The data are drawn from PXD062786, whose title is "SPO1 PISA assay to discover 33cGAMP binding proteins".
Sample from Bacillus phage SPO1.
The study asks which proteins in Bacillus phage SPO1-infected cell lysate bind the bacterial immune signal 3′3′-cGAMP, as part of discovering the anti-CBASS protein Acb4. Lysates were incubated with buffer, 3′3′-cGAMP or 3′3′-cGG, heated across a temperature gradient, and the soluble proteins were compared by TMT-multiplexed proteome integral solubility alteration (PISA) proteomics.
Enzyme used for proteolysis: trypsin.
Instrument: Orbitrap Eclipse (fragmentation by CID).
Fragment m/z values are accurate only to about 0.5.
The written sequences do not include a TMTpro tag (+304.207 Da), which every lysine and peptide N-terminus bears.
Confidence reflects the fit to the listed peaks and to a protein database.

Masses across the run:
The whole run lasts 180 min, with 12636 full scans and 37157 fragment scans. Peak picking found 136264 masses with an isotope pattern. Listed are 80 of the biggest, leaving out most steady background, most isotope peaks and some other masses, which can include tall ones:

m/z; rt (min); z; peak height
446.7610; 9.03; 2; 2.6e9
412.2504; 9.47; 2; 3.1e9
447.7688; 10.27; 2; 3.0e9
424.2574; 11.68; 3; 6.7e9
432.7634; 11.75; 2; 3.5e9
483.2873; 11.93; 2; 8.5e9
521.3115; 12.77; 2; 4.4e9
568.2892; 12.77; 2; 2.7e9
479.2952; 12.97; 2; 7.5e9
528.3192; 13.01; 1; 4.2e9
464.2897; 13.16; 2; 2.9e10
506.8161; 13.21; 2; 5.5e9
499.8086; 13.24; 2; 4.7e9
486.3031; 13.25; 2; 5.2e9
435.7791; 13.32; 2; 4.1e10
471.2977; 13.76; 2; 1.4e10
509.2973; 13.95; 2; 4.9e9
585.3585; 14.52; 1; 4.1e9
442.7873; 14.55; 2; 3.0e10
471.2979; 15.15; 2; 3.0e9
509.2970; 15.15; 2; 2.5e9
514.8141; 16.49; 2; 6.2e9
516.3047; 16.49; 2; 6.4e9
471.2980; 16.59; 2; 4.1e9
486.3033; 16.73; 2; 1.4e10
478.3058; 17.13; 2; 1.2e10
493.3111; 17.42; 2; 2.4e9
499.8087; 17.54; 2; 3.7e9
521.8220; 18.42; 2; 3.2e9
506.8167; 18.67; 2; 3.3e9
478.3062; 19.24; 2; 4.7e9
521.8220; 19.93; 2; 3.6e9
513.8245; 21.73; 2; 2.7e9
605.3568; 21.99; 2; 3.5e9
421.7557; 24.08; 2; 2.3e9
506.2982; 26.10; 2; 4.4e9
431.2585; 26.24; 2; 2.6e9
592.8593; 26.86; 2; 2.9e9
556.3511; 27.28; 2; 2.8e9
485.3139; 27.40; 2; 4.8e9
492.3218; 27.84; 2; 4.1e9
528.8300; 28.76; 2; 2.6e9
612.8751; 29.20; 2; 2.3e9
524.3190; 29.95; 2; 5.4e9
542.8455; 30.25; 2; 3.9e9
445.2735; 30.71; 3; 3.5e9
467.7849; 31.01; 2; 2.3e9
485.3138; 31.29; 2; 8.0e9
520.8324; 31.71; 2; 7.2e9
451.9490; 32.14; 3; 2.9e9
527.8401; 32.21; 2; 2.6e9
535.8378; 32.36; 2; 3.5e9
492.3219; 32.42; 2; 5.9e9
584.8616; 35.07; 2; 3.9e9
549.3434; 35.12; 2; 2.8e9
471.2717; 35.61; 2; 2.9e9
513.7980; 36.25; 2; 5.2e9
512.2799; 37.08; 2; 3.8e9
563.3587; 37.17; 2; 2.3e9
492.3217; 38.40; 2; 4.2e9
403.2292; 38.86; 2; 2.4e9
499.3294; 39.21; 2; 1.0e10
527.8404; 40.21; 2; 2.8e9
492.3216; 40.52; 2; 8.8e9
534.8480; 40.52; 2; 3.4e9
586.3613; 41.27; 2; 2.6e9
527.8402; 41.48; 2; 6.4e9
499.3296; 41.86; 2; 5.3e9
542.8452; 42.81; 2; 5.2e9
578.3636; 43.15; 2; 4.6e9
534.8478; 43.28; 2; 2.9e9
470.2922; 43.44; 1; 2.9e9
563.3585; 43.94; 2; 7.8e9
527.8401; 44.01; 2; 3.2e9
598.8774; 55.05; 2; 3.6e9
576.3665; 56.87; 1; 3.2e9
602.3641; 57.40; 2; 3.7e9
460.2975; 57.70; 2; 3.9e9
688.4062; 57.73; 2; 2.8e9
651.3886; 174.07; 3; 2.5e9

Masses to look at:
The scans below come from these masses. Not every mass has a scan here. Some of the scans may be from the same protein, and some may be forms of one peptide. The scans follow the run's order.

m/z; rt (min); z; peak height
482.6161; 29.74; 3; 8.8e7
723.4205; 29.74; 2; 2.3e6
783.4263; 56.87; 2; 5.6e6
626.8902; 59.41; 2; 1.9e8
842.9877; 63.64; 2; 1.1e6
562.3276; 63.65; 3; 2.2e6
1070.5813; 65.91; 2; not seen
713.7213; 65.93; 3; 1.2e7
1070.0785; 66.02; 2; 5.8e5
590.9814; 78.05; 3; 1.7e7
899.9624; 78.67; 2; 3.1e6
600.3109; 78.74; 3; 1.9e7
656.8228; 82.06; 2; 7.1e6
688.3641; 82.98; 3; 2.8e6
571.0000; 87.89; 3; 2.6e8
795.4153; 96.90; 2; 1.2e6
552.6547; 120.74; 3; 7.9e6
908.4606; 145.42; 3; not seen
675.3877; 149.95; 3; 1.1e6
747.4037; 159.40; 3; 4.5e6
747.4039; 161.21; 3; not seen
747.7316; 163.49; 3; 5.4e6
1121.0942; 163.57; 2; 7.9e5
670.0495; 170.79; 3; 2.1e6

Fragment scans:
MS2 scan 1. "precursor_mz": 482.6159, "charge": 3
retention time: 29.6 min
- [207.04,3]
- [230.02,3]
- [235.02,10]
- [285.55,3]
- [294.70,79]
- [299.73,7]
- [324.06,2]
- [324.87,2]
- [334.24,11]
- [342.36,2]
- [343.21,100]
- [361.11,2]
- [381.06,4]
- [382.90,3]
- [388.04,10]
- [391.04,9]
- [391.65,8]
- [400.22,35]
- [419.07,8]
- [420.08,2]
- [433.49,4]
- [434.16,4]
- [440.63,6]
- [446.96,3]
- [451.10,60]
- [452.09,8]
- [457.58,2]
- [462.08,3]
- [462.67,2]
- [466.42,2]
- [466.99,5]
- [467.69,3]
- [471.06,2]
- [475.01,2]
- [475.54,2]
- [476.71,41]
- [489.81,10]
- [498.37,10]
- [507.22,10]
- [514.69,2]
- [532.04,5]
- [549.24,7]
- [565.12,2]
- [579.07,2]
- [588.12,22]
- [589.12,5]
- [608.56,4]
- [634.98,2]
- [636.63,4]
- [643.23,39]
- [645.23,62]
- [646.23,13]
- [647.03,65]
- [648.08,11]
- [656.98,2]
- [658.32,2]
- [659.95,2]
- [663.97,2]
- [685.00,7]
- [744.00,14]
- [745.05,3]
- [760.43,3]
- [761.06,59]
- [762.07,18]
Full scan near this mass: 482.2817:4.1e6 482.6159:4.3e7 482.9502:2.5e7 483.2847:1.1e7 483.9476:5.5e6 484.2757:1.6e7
Fragment assignments: 451.10 -> y1 +K, 588.12 -> y2 +H, 294.70 -> y2++, 400.22 -> y4++ +NP, 457.58 -> y5++ +D, 419.07 -> b1 +N, 532.04 -> b2 +I, 647.03 -> b3 +D, 761.06 -> b4 +N, 498.37 -> b6++ +PH, 391.04 -> a1, 343.21 -> y6+++ or y3++, 476.71 -> precursor-H2O+++, 420.08 -> b1 M+1, 452.09 -> y1 M+1, 589.12 -> y2 M+1, 648.08 -> b3 M+1, 762.07 -> b4 M+1
First choice: NIDNPHK (99%)

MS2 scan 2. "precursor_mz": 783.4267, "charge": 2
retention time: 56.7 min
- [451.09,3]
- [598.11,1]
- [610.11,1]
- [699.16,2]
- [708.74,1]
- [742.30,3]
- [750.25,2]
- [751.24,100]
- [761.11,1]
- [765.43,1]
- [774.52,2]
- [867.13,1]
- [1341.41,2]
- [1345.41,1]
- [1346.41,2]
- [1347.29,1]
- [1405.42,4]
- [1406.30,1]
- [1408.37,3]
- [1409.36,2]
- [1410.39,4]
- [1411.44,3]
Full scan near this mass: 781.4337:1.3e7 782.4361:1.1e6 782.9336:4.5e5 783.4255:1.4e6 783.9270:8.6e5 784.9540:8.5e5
Fragment assignments: 451.09 -> y1 +K, 598.11 -> y2 +F, 699.16 -> y3 +T, 610.11 -> b3 +SAM[+15.9949]
First choice: SAM[+15.9949]QETFK (70%)

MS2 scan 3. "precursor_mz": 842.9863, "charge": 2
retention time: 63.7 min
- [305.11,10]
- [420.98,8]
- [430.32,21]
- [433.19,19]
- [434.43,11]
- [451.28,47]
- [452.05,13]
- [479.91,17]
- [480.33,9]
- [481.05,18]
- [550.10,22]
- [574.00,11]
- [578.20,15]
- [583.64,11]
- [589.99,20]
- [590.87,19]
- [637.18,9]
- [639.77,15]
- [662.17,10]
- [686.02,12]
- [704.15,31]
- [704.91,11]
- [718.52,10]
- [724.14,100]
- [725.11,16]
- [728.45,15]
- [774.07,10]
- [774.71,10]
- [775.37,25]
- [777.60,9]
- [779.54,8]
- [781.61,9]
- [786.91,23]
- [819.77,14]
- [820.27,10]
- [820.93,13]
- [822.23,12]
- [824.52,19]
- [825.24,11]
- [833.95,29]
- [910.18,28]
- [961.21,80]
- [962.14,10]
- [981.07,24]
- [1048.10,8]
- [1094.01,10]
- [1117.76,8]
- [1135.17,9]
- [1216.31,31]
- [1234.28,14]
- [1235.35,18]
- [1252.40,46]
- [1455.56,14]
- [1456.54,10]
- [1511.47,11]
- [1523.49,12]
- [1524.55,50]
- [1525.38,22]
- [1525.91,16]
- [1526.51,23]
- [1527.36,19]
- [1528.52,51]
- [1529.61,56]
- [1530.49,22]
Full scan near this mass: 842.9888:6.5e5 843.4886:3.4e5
Fragment assignments: 451.28 -> y1 +K, 550.10 -> y2 +V, 637.18 -> y3 +S, 724.14 -> y4 +S, 910.18 -> y6 +AD, 981.07 -> y7 +A, 1252.40 -> y10 +GTI, 704.15 -> b4, 775.37 -> b5 +A, 961.21 -> b7 +AD, 1048.10 -> b8 +S, 1135.17 -> b9 +S, 1234.28 -> b10 +V, 822.23 -> y5-NH3, 1235.35 -> y10-NH3, 574.00 -> b3-NH3, 686.02 -> b4-H2O, 1216.31 -> b10-H2O, 433.19 -> b1 or y1-H2O, 833.95 -> precursor-H2O++, 725.11 -> y4 M+1, 962.14 -> b7 M+1
First choice: QGTIAADSSVK (99%)

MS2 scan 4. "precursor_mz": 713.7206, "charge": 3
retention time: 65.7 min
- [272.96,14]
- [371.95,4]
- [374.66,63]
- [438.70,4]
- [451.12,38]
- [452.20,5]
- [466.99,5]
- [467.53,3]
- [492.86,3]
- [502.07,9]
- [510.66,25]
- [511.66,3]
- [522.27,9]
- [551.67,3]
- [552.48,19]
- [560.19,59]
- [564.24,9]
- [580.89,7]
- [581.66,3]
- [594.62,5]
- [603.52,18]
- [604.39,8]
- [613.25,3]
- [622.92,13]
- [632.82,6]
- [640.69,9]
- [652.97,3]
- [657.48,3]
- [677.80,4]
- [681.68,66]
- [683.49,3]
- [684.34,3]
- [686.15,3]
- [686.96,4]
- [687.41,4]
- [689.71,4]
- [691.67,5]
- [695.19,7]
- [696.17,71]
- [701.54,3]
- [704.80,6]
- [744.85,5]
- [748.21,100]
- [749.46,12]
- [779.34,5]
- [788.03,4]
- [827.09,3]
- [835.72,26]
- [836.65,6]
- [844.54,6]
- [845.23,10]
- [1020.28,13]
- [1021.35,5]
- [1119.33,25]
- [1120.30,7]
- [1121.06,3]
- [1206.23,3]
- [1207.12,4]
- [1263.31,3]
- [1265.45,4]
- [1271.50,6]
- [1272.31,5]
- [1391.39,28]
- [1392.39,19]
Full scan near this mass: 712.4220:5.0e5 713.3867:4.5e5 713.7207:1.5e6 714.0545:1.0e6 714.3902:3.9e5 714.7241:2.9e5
Fragment assignments: 451.12 -> y1 +K, 564.24 -> y2 +I, 748.21 -> y4 +PS, 374.66 -> y4++, 438.70 -> y5++ +Q, 1206.23 -> b9, 603.52 -> b9++, 1263.31 -> b10 +G, 1391.39 -> b11 +Q, 696.17 -> b11++, 744.85 -> b12++ +P, 845.23 -> b14++ +SI, 594.62 -> b9-H2O++, 835.72 -> b14-H2O++, 510.66 -> y7++ or b7++, 560.19 -> y8++ or b8++, 1020.28 -> b7 or y7, 1119.33 -> b8 or y8, 452.20 -> y1 M+1, 1392.39 -> b11 M+1
First choice: TEQGNDAVSGQPSIK (99%)

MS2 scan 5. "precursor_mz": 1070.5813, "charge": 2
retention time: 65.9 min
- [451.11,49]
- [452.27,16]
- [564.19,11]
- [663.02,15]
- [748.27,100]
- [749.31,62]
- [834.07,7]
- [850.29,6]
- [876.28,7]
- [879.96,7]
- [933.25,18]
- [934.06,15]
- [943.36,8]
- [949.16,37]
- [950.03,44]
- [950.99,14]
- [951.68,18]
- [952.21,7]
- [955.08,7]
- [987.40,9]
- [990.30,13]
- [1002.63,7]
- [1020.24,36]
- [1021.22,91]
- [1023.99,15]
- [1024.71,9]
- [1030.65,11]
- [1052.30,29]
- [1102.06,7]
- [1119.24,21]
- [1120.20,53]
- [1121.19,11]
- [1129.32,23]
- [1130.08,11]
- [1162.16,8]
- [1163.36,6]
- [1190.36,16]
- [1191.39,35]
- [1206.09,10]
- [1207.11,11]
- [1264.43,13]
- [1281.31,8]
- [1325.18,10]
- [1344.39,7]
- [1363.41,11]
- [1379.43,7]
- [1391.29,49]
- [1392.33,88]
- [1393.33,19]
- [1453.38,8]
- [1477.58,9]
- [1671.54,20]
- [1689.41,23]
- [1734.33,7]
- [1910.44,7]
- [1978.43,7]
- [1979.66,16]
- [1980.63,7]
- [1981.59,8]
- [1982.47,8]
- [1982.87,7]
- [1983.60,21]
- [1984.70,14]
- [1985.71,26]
Against scan 4, the neutral mass is about 1.01 Da heavier. Recurring here: that scan's y1, y2 and y4.
Fragment assignments: 451.11 -> y1 +K, 564.19 -> y2 +I, 748.27 -> y4 +PS, 876.28 -> y5 +Q, 933.25 -> y6 +G, 1020.24 -> y7 +S, 1119.24 -> y8 +V, 1190.36 -> y9 +A, 1477.58 -> y12 +GN[+0.9840]D, 663.02 -> b3 +TEQ, 950.03 -> b6 +GN[+0.9840]D, 1021.22 -> b7 +A, 1120.20 -> b8 +V, 1207.11 -> b9 +S, 1264.43 -> b10 +G, 1392.33 -> b11 +Q, 1689.41 -> b14 +PSI, 1671.54 -> b14-H2O, 452.27 -> y1 M+1, 749.31 -> y4 M+1, 950.99 -> b6 M+1, 1121.19 -> b8 M+1, 1393.33 -> b11 M+1
First choice: TEQGN[+0.9840]DAVSGQPSIK (75%); or TEQGNDAVSGQPSIK with an M+1 precursor (10%)

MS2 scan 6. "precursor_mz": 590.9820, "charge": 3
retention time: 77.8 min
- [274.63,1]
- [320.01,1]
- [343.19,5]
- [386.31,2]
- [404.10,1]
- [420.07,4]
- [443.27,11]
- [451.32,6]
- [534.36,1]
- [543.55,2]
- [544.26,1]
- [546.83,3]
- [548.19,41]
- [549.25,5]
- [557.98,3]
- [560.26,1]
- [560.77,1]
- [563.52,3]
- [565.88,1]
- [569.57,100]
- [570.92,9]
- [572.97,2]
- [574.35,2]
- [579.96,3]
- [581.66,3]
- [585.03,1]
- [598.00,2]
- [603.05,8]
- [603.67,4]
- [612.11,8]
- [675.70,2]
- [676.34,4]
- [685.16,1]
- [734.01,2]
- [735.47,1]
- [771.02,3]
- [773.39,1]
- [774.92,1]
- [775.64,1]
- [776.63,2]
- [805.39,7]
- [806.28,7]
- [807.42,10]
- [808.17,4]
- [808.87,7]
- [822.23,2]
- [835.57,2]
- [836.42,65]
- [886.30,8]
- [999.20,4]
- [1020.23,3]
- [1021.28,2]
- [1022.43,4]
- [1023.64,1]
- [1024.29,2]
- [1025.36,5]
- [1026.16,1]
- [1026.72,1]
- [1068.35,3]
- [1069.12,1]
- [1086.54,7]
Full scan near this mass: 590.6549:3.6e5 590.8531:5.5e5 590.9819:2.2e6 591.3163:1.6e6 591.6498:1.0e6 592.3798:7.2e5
Fragment assignments: 548.19 -> y2 +PK, 343.19 -> y3++ +H, 443.27 -> y5++ +IS, 603.05 -> y8++ +GFD, 676.34 -> y9++ +M[+15.9949], 420.07 -> b1 +D, 886.30 -> b5, 999.20 -> b6 +I, 1086.54 -> b7 +S, 612.11 -> b8++ +H, 1068.35 -> b7-H2O
First choice: DM[+15.9949]GFDISHPK (99%)
Source protein: Gp36.2 (36.2, B6V2H4)

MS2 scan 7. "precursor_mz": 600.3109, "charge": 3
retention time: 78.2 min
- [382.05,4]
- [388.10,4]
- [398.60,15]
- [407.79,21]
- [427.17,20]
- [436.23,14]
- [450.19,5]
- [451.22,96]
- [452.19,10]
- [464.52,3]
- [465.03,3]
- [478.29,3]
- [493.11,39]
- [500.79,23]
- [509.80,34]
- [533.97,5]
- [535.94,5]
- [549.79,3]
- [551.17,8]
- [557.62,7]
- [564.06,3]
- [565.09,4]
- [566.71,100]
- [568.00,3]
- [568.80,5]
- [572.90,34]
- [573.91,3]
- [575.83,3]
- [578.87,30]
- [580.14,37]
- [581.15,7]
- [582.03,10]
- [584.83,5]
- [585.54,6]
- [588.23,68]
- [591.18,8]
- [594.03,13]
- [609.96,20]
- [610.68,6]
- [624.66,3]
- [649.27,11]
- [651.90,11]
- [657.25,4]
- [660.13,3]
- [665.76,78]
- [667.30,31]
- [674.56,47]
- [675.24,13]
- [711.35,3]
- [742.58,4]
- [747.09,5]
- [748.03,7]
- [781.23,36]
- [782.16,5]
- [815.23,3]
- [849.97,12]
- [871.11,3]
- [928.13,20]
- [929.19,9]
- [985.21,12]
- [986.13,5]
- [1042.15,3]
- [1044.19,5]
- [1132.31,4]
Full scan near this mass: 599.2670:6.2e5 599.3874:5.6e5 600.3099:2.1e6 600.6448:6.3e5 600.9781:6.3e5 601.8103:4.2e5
Fragment assignments: 451.22 -> y1 +K, 580.14 -> y2 +E, 667.30 -> y3 +S, 407.79 -> y4++ +M[+15.9949], 871.11 -> y5 +G, 436.23 -> y5++, 509.80 -> y6++ +F, 624.66 -> y8++ +TE, 551.17 -> b2 +M[+15.9949]V, 781.23 -> b4 +TE, 928.13 -> b5 +F, 464.52 -> b5++, 985.21 -> b6 +G, 493.11 -> b6++, 1132.31 -> b7 +M[+15.9949], 566.71 -> b7++, 609.96 -> b8++ +S, 675.24 -> b9++ +E, 649.27 -> y3-H2O, 427.17 -> y5-H2O++, 500.79 -> y6-H2O++, 581.15 -> y2 M+1, 782.16 -> b4 M+1, 929.19 -> b5 M+1, 986.13 -> b6 M+1
First choice: M[+15.9949]VTEFGM[+15.9949]SEK (99%)

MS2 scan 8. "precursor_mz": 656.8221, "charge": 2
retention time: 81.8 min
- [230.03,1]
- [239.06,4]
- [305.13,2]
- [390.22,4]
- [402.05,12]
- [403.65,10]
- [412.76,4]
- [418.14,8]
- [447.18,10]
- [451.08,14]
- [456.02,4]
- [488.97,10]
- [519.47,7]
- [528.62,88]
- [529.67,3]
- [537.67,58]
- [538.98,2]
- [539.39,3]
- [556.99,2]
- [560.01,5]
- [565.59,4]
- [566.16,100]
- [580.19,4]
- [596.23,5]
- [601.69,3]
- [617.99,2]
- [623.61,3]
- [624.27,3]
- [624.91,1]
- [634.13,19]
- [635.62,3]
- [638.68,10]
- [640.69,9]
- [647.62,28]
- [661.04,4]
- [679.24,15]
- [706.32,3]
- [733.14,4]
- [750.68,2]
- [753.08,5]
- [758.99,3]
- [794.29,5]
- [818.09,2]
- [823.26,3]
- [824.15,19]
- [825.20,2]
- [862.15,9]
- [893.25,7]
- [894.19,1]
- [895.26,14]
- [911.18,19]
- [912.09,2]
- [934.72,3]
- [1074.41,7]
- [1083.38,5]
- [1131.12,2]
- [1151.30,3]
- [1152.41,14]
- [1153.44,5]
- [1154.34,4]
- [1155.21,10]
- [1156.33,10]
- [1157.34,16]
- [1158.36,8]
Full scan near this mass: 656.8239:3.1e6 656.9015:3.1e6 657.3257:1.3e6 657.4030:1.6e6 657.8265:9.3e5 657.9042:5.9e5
Fragment assignments: 239.06 -> y2 +GY, 402.05 -> y3 +Y, 488.97 -> y4 +S, 560.01 -> y5 +A, 661.04 -> y6 +T, 538.98 -> b2 +SM[+15.9949], 753.08 -> b4 +IT, 824.15 -> b5 +A, 911.18 -> b6 +S, 1074.41 -> b7 +Y, 634.13 -> b3-H2O, 893.25 -> b6-H2O, 624.27 -> a3, 647.62 -> precursor-H2O++, 825.20 -> b5 M+1, 894.19 -> b6-H2O M+1, 912.09 -> b6 M+1
First choice: SM[+15.9949]ITASYGY (99%)

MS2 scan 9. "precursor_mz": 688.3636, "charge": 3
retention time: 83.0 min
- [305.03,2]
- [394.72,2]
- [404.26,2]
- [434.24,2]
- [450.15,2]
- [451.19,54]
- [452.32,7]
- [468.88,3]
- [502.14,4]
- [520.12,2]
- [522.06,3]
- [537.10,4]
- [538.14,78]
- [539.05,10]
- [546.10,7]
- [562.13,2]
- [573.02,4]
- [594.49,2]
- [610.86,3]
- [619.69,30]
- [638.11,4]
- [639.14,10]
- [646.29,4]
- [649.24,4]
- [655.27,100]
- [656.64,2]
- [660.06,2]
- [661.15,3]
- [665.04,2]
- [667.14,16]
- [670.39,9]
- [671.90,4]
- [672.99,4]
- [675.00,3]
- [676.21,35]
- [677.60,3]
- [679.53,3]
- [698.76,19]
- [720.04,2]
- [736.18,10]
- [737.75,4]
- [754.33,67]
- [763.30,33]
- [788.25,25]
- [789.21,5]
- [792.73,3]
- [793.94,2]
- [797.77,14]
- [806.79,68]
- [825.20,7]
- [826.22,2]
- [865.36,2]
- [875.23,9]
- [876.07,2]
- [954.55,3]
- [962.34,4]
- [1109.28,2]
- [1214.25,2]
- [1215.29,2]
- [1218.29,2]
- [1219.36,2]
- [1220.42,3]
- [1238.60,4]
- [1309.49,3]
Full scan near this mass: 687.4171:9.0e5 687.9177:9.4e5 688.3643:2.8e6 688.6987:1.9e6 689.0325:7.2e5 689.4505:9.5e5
Fragment assignments: 451.19 -> y1 +K, 538.14 -> y2 +S, 667.14 -> y3 +E, 754.33 -> y4 +S, 825.20 -> y5 +A, 638.11 -> y9++, 562.13 -> b2 +EQ, 788.25 -> b4 +LL, 875.23 -> b5 +S, 962.34 -> b6 +S, 1109.28 -> b7 +M[+15.9949], 1238.60 -> b8 +E, 619.69 -> b8++, 1309.49 -> b9 +A, 655.27 -> b9++, 698.76 -> b10++ +S, 763.30 -> b11++ +E, 806.79 -> b12++ +S, 649.24 -> y3-H2O, 736.18 -> y4-H2O, 1220.42 -> b8-H2O, 797.77 -> b12-H2O++, 452.32 -> y1 M+1, 539.05 -> y2 M+1, 789.21 -> b4 M+1, 826.22 -> y5 M+1, 876.07 -> b5 M+1
First choice: EQLLSSM[+15.9949]EASESK (99%)

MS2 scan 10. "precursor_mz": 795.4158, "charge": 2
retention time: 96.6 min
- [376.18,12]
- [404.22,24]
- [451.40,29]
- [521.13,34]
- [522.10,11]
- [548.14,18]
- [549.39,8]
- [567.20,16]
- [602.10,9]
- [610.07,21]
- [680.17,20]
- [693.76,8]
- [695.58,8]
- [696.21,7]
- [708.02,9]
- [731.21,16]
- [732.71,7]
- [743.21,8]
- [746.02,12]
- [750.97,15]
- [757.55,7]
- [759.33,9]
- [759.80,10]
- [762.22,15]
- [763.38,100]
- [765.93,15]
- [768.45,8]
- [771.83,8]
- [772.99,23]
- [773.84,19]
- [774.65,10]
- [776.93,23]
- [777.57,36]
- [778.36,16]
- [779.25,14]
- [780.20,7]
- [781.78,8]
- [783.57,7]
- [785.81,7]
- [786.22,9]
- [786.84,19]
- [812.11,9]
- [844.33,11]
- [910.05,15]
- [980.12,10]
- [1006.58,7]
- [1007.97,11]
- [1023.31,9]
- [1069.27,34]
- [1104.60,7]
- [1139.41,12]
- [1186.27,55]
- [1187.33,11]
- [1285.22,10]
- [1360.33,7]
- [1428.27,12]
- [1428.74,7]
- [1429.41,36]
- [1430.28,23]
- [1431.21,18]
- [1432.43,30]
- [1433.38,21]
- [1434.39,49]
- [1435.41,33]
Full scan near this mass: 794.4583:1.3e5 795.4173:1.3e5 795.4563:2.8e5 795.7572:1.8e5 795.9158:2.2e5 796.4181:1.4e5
Fragment assignments: 610.07 -> y6, 910.05 -> y9 +NGE, 1023.31 -> y10 +L, 1186.27 -> y11 +Y, 404.22 -> b1 +V, 567.20 -> b2 +Y, 680.17 -> b3 +L, 376.18 -> a1 or y4, 786.22 -> precursor-H2O++, 1187.33 -> y11 M+1
First choice: VYLNGESFGSGR (50%)

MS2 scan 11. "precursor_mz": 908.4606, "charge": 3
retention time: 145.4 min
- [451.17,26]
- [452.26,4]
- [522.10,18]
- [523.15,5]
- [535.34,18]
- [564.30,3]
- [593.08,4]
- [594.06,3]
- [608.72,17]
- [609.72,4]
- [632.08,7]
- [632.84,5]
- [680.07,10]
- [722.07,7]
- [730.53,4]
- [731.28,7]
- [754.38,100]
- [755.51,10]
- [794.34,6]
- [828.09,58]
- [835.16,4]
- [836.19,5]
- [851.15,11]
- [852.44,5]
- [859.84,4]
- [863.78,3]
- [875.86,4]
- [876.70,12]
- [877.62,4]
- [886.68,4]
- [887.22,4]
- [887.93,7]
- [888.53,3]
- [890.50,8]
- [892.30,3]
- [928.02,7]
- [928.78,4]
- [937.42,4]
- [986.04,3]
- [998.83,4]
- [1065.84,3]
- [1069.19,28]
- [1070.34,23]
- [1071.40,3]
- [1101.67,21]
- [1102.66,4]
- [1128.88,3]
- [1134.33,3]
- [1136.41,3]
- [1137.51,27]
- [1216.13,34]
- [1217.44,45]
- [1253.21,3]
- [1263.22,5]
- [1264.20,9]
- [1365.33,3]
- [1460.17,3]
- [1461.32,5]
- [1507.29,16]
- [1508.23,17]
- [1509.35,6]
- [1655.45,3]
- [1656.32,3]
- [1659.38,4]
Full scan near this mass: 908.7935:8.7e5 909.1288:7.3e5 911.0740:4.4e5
Fragment assignments: 451.17 -> y1 +K, 522.10 -> y2 +A, 593.08 -> y3 +A, 722.07 -> y4 +E, 851.15 -> y5 +E, 1263.22 -> y9, 632.08 -> y9++, 1507.29 -> y11 +PM[+15.9949], 754.38 -> y11++, 828.09 -> y12++ +F, 835.16 -> b6, 1069.19 -> b8 +AY, 535.34 -> b8++, 1216.13 -> b9 +F, 608.72 -> b9++, 730.53 -> b11++ +PM[+15.9949], 887.22 -> b14++ +PDT, 1101.67 -> b18++, 452.26 -> y1 M+1, 523.15 -> y2 M+1, 1070.34 -> b8 M+1, 1508.23 -> y11 M+1
First choice: SALGSDAYFPM[+15.9949]PDTVEEAAK (90%)

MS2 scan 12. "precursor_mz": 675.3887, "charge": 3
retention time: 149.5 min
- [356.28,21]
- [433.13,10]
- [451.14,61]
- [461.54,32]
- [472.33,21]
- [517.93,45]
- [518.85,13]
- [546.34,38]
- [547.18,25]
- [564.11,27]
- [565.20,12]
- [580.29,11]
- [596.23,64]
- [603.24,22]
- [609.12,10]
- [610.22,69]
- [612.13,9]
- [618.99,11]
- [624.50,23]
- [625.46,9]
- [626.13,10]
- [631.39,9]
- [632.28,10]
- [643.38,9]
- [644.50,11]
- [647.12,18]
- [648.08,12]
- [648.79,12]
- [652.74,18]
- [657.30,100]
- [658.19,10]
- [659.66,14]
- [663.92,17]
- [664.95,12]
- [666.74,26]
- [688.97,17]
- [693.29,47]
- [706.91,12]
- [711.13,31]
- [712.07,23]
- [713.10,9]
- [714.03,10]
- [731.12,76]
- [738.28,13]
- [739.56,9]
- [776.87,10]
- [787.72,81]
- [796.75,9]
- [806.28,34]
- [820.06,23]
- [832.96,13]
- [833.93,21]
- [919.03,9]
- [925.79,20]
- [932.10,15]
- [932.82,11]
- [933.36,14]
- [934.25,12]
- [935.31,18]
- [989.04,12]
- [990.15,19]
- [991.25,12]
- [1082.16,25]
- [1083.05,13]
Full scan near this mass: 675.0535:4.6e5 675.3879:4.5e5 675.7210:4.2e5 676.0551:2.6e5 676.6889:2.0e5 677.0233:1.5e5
Fragment assignments: none made
First choice: no peptide assigned

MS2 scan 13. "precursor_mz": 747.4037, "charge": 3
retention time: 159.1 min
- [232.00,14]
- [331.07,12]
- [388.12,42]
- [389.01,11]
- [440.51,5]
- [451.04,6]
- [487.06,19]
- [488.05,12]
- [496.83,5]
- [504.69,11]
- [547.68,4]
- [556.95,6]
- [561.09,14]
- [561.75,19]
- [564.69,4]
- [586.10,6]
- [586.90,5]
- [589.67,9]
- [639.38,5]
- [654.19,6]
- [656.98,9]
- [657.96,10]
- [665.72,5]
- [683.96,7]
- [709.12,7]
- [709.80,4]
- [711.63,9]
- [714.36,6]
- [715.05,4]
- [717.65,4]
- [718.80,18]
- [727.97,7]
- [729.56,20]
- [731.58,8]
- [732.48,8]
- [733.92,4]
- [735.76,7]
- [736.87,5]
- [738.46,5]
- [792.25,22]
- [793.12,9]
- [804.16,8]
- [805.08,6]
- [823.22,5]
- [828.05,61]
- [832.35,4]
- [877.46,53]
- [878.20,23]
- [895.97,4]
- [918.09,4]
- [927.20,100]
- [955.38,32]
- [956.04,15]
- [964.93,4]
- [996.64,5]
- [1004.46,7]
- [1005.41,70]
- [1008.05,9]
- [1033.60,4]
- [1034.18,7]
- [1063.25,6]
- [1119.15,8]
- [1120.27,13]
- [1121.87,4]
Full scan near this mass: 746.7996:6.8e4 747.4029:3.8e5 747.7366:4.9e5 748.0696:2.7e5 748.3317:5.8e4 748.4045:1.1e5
Fragment assignments: 232.00 -> y2 +GR, 331.07 -> y3 +V, 388.12 -> y4 +G, 487.06 -> y5 +V, 586.10 -> y6 +V, 804.16 -> y8 +FA, 823.22 -> b4, 504.69 -> b6++ +GQ, 589.67 -> b8++ +IG, 654.19 -> b9++ +E, 718.80 -> b10++ +E, 792.25 -> b11++ +F, 828.05 -> b12++ +A, 877.46 -> b13++ +V, 927.20 -> b14++ +V, 955.38 -> b15++ +G, 1005.41 -> b16++ +V, 1033.60 -> b17++ +G, 389.01 -> y4 M+1
First choice: LYQNGQIGEEFAVVGVGR (90%)

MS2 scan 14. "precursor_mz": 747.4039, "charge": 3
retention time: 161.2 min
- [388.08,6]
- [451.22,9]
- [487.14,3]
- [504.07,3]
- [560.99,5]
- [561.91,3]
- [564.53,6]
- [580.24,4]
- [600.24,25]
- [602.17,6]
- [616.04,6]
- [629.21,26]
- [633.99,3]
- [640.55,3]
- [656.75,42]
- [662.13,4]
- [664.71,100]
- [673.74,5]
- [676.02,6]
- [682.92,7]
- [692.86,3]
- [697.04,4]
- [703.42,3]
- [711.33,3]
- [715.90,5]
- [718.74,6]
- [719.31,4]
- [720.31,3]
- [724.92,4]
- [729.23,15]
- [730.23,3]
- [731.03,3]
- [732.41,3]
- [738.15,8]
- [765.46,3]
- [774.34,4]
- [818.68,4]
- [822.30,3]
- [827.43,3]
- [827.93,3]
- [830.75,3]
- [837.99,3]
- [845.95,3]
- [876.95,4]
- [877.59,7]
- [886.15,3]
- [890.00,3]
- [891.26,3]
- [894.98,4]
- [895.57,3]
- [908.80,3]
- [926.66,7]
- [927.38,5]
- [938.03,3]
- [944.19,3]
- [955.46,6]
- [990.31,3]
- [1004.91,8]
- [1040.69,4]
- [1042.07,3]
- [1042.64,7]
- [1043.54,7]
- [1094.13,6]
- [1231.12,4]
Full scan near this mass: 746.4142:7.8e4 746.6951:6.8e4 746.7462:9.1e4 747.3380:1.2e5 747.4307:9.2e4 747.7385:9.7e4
Fragment assignments: 388.08 -> y4, 1004.91 -> b16++
First choice: LYQNGQIGEEFAVVGVGR (60%)

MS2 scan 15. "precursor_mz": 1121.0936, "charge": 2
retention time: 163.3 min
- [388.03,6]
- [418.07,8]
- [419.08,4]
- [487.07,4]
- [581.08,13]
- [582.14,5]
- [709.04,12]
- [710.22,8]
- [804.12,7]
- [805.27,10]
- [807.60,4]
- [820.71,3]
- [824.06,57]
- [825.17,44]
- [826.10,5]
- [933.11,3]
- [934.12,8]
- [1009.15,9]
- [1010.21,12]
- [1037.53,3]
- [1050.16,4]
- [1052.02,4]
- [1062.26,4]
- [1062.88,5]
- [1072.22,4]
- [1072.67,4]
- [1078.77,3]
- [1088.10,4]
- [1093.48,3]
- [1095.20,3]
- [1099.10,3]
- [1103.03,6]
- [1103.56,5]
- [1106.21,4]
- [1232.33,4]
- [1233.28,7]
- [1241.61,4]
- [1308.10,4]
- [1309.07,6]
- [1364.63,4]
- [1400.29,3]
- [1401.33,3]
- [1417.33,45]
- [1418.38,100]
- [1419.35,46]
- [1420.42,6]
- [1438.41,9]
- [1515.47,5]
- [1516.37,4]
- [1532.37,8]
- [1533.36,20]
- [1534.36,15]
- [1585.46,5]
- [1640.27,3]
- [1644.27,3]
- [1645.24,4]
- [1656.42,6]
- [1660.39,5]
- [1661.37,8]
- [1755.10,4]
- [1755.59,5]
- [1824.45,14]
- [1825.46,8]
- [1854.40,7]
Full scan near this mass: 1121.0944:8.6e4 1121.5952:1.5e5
Compared with scan 13, this peptide measures about 0.98 Da heavier. Shared peaks include that scan's y4, y5 and y8.
Fragment assignments: 388.03 -> y4, 487.07 -> y5 +V, 804.12 -> y8 +FAV, 933.11 -> y9 +E, 1062.26 -> y10 +E, 1232.33 -> y12 +IG, 1417.33 -> y14 +GQ, 1532.37 -> y15 +N[+0.9840], 1660.39 -> y16 +Q, 418.07 -> b1 +L, 581.08 -> b2 +Y, 709.04 -> b3 +Q, 824.06 -> b4 +N[+0.9840], 1009.15 -> b6 +GQ, 1400.29 -> y14-NH3, 1515.47 -> y15-NH3, 582.14 -> b2 M+1, 1401.33 -> y14-NH3 M+1, 1516.37 -> y15-NH3 M+1
First choice: LYQN[+0.9840]GQIGEEFAVVGVGR (98%)

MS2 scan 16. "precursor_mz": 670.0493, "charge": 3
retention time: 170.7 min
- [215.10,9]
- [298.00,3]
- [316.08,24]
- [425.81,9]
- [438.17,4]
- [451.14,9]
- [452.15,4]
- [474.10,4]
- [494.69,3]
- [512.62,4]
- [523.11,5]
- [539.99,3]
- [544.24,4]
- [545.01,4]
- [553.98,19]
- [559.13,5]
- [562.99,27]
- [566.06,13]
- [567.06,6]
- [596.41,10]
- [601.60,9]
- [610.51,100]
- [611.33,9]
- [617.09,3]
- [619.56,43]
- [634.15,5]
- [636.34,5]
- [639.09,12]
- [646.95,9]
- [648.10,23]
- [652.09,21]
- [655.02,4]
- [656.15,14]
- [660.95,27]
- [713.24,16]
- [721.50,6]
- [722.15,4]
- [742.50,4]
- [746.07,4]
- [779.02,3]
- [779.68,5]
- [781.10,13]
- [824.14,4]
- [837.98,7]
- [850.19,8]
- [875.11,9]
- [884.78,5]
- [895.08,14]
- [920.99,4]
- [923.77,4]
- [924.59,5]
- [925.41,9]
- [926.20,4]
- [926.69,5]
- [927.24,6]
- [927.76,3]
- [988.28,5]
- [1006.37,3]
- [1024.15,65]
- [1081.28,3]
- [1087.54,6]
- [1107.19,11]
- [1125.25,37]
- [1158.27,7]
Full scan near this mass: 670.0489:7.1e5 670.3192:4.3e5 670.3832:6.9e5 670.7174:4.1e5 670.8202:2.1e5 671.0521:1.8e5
Fragment assignments: 451.14 -> y1 +K, 566.06 -> y2 +D, 713.24 -> y3 +F, 850.19 -> y4 +H, 425.81 -> y4++, 617.09 -> b3 +QIA, 875.11 -> b5 +EE, 988.28 -> b6 +I, 494.69 -> b6++, 1087.54 -> b7 +V, 544.24 -> b7++, 648.10 -> b9++ +AH, 639.09 -> b9-H2O++
First choice: QIAEEIVAHFDK (99%)

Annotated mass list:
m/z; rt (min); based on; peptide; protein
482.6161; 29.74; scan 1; NIDNPHK; -
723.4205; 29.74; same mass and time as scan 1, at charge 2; NIDNPHK; -
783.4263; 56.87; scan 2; SAM[+15.9949]QETFK (uncertain); -
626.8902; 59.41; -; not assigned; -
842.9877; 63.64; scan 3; QGTIAADSSVK; -
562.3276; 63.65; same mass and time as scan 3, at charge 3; QGTIAADSSVK; -
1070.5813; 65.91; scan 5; TEQGN[+0.9840]DAVSGQPSIK (uncertain); -
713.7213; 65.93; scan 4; TEQGNDAVSGQPSIK; -
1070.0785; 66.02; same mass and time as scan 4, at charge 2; TEQGNDAVSGQPSIK; -
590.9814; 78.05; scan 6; DM[+15.9949]GFDISHPK; Gp36.2 (B6V2H4)
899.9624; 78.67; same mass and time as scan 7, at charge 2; M[+15.9949]VTEFGM[+15.9949]SEK; -
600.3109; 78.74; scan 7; M[+15.9949]VTEFGM[+15.9949]SEK; -
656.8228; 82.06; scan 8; SM[+15.9949]ITASYGY; -
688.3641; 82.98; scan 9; EQLLSSM[+15.9949]EASESK; -
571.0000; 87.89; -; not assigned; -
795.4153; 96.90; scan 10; VYLNGESFGSGR (uncertain); -
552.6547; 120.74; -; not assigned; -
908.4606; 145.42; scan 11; SALGSDAYFPM[+15.9949]PDTVEEAAK; -
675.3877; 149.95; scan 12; not assigned; -
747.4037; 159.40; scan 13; LYQNGQIGEEFAVVGVGR; -
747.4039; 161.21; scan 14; LYQNGQIGEEFAVVGVGR (uncertain); -
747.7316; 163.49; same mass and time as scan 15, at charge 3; LYQN[+0.9840]GQIGEEFAVVGVGR; -
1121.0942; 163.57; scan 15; LYQN[+0.9840]GQIGEEFAVVGVGR; -
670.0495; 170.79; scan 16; QIAEEIVAHFDK; -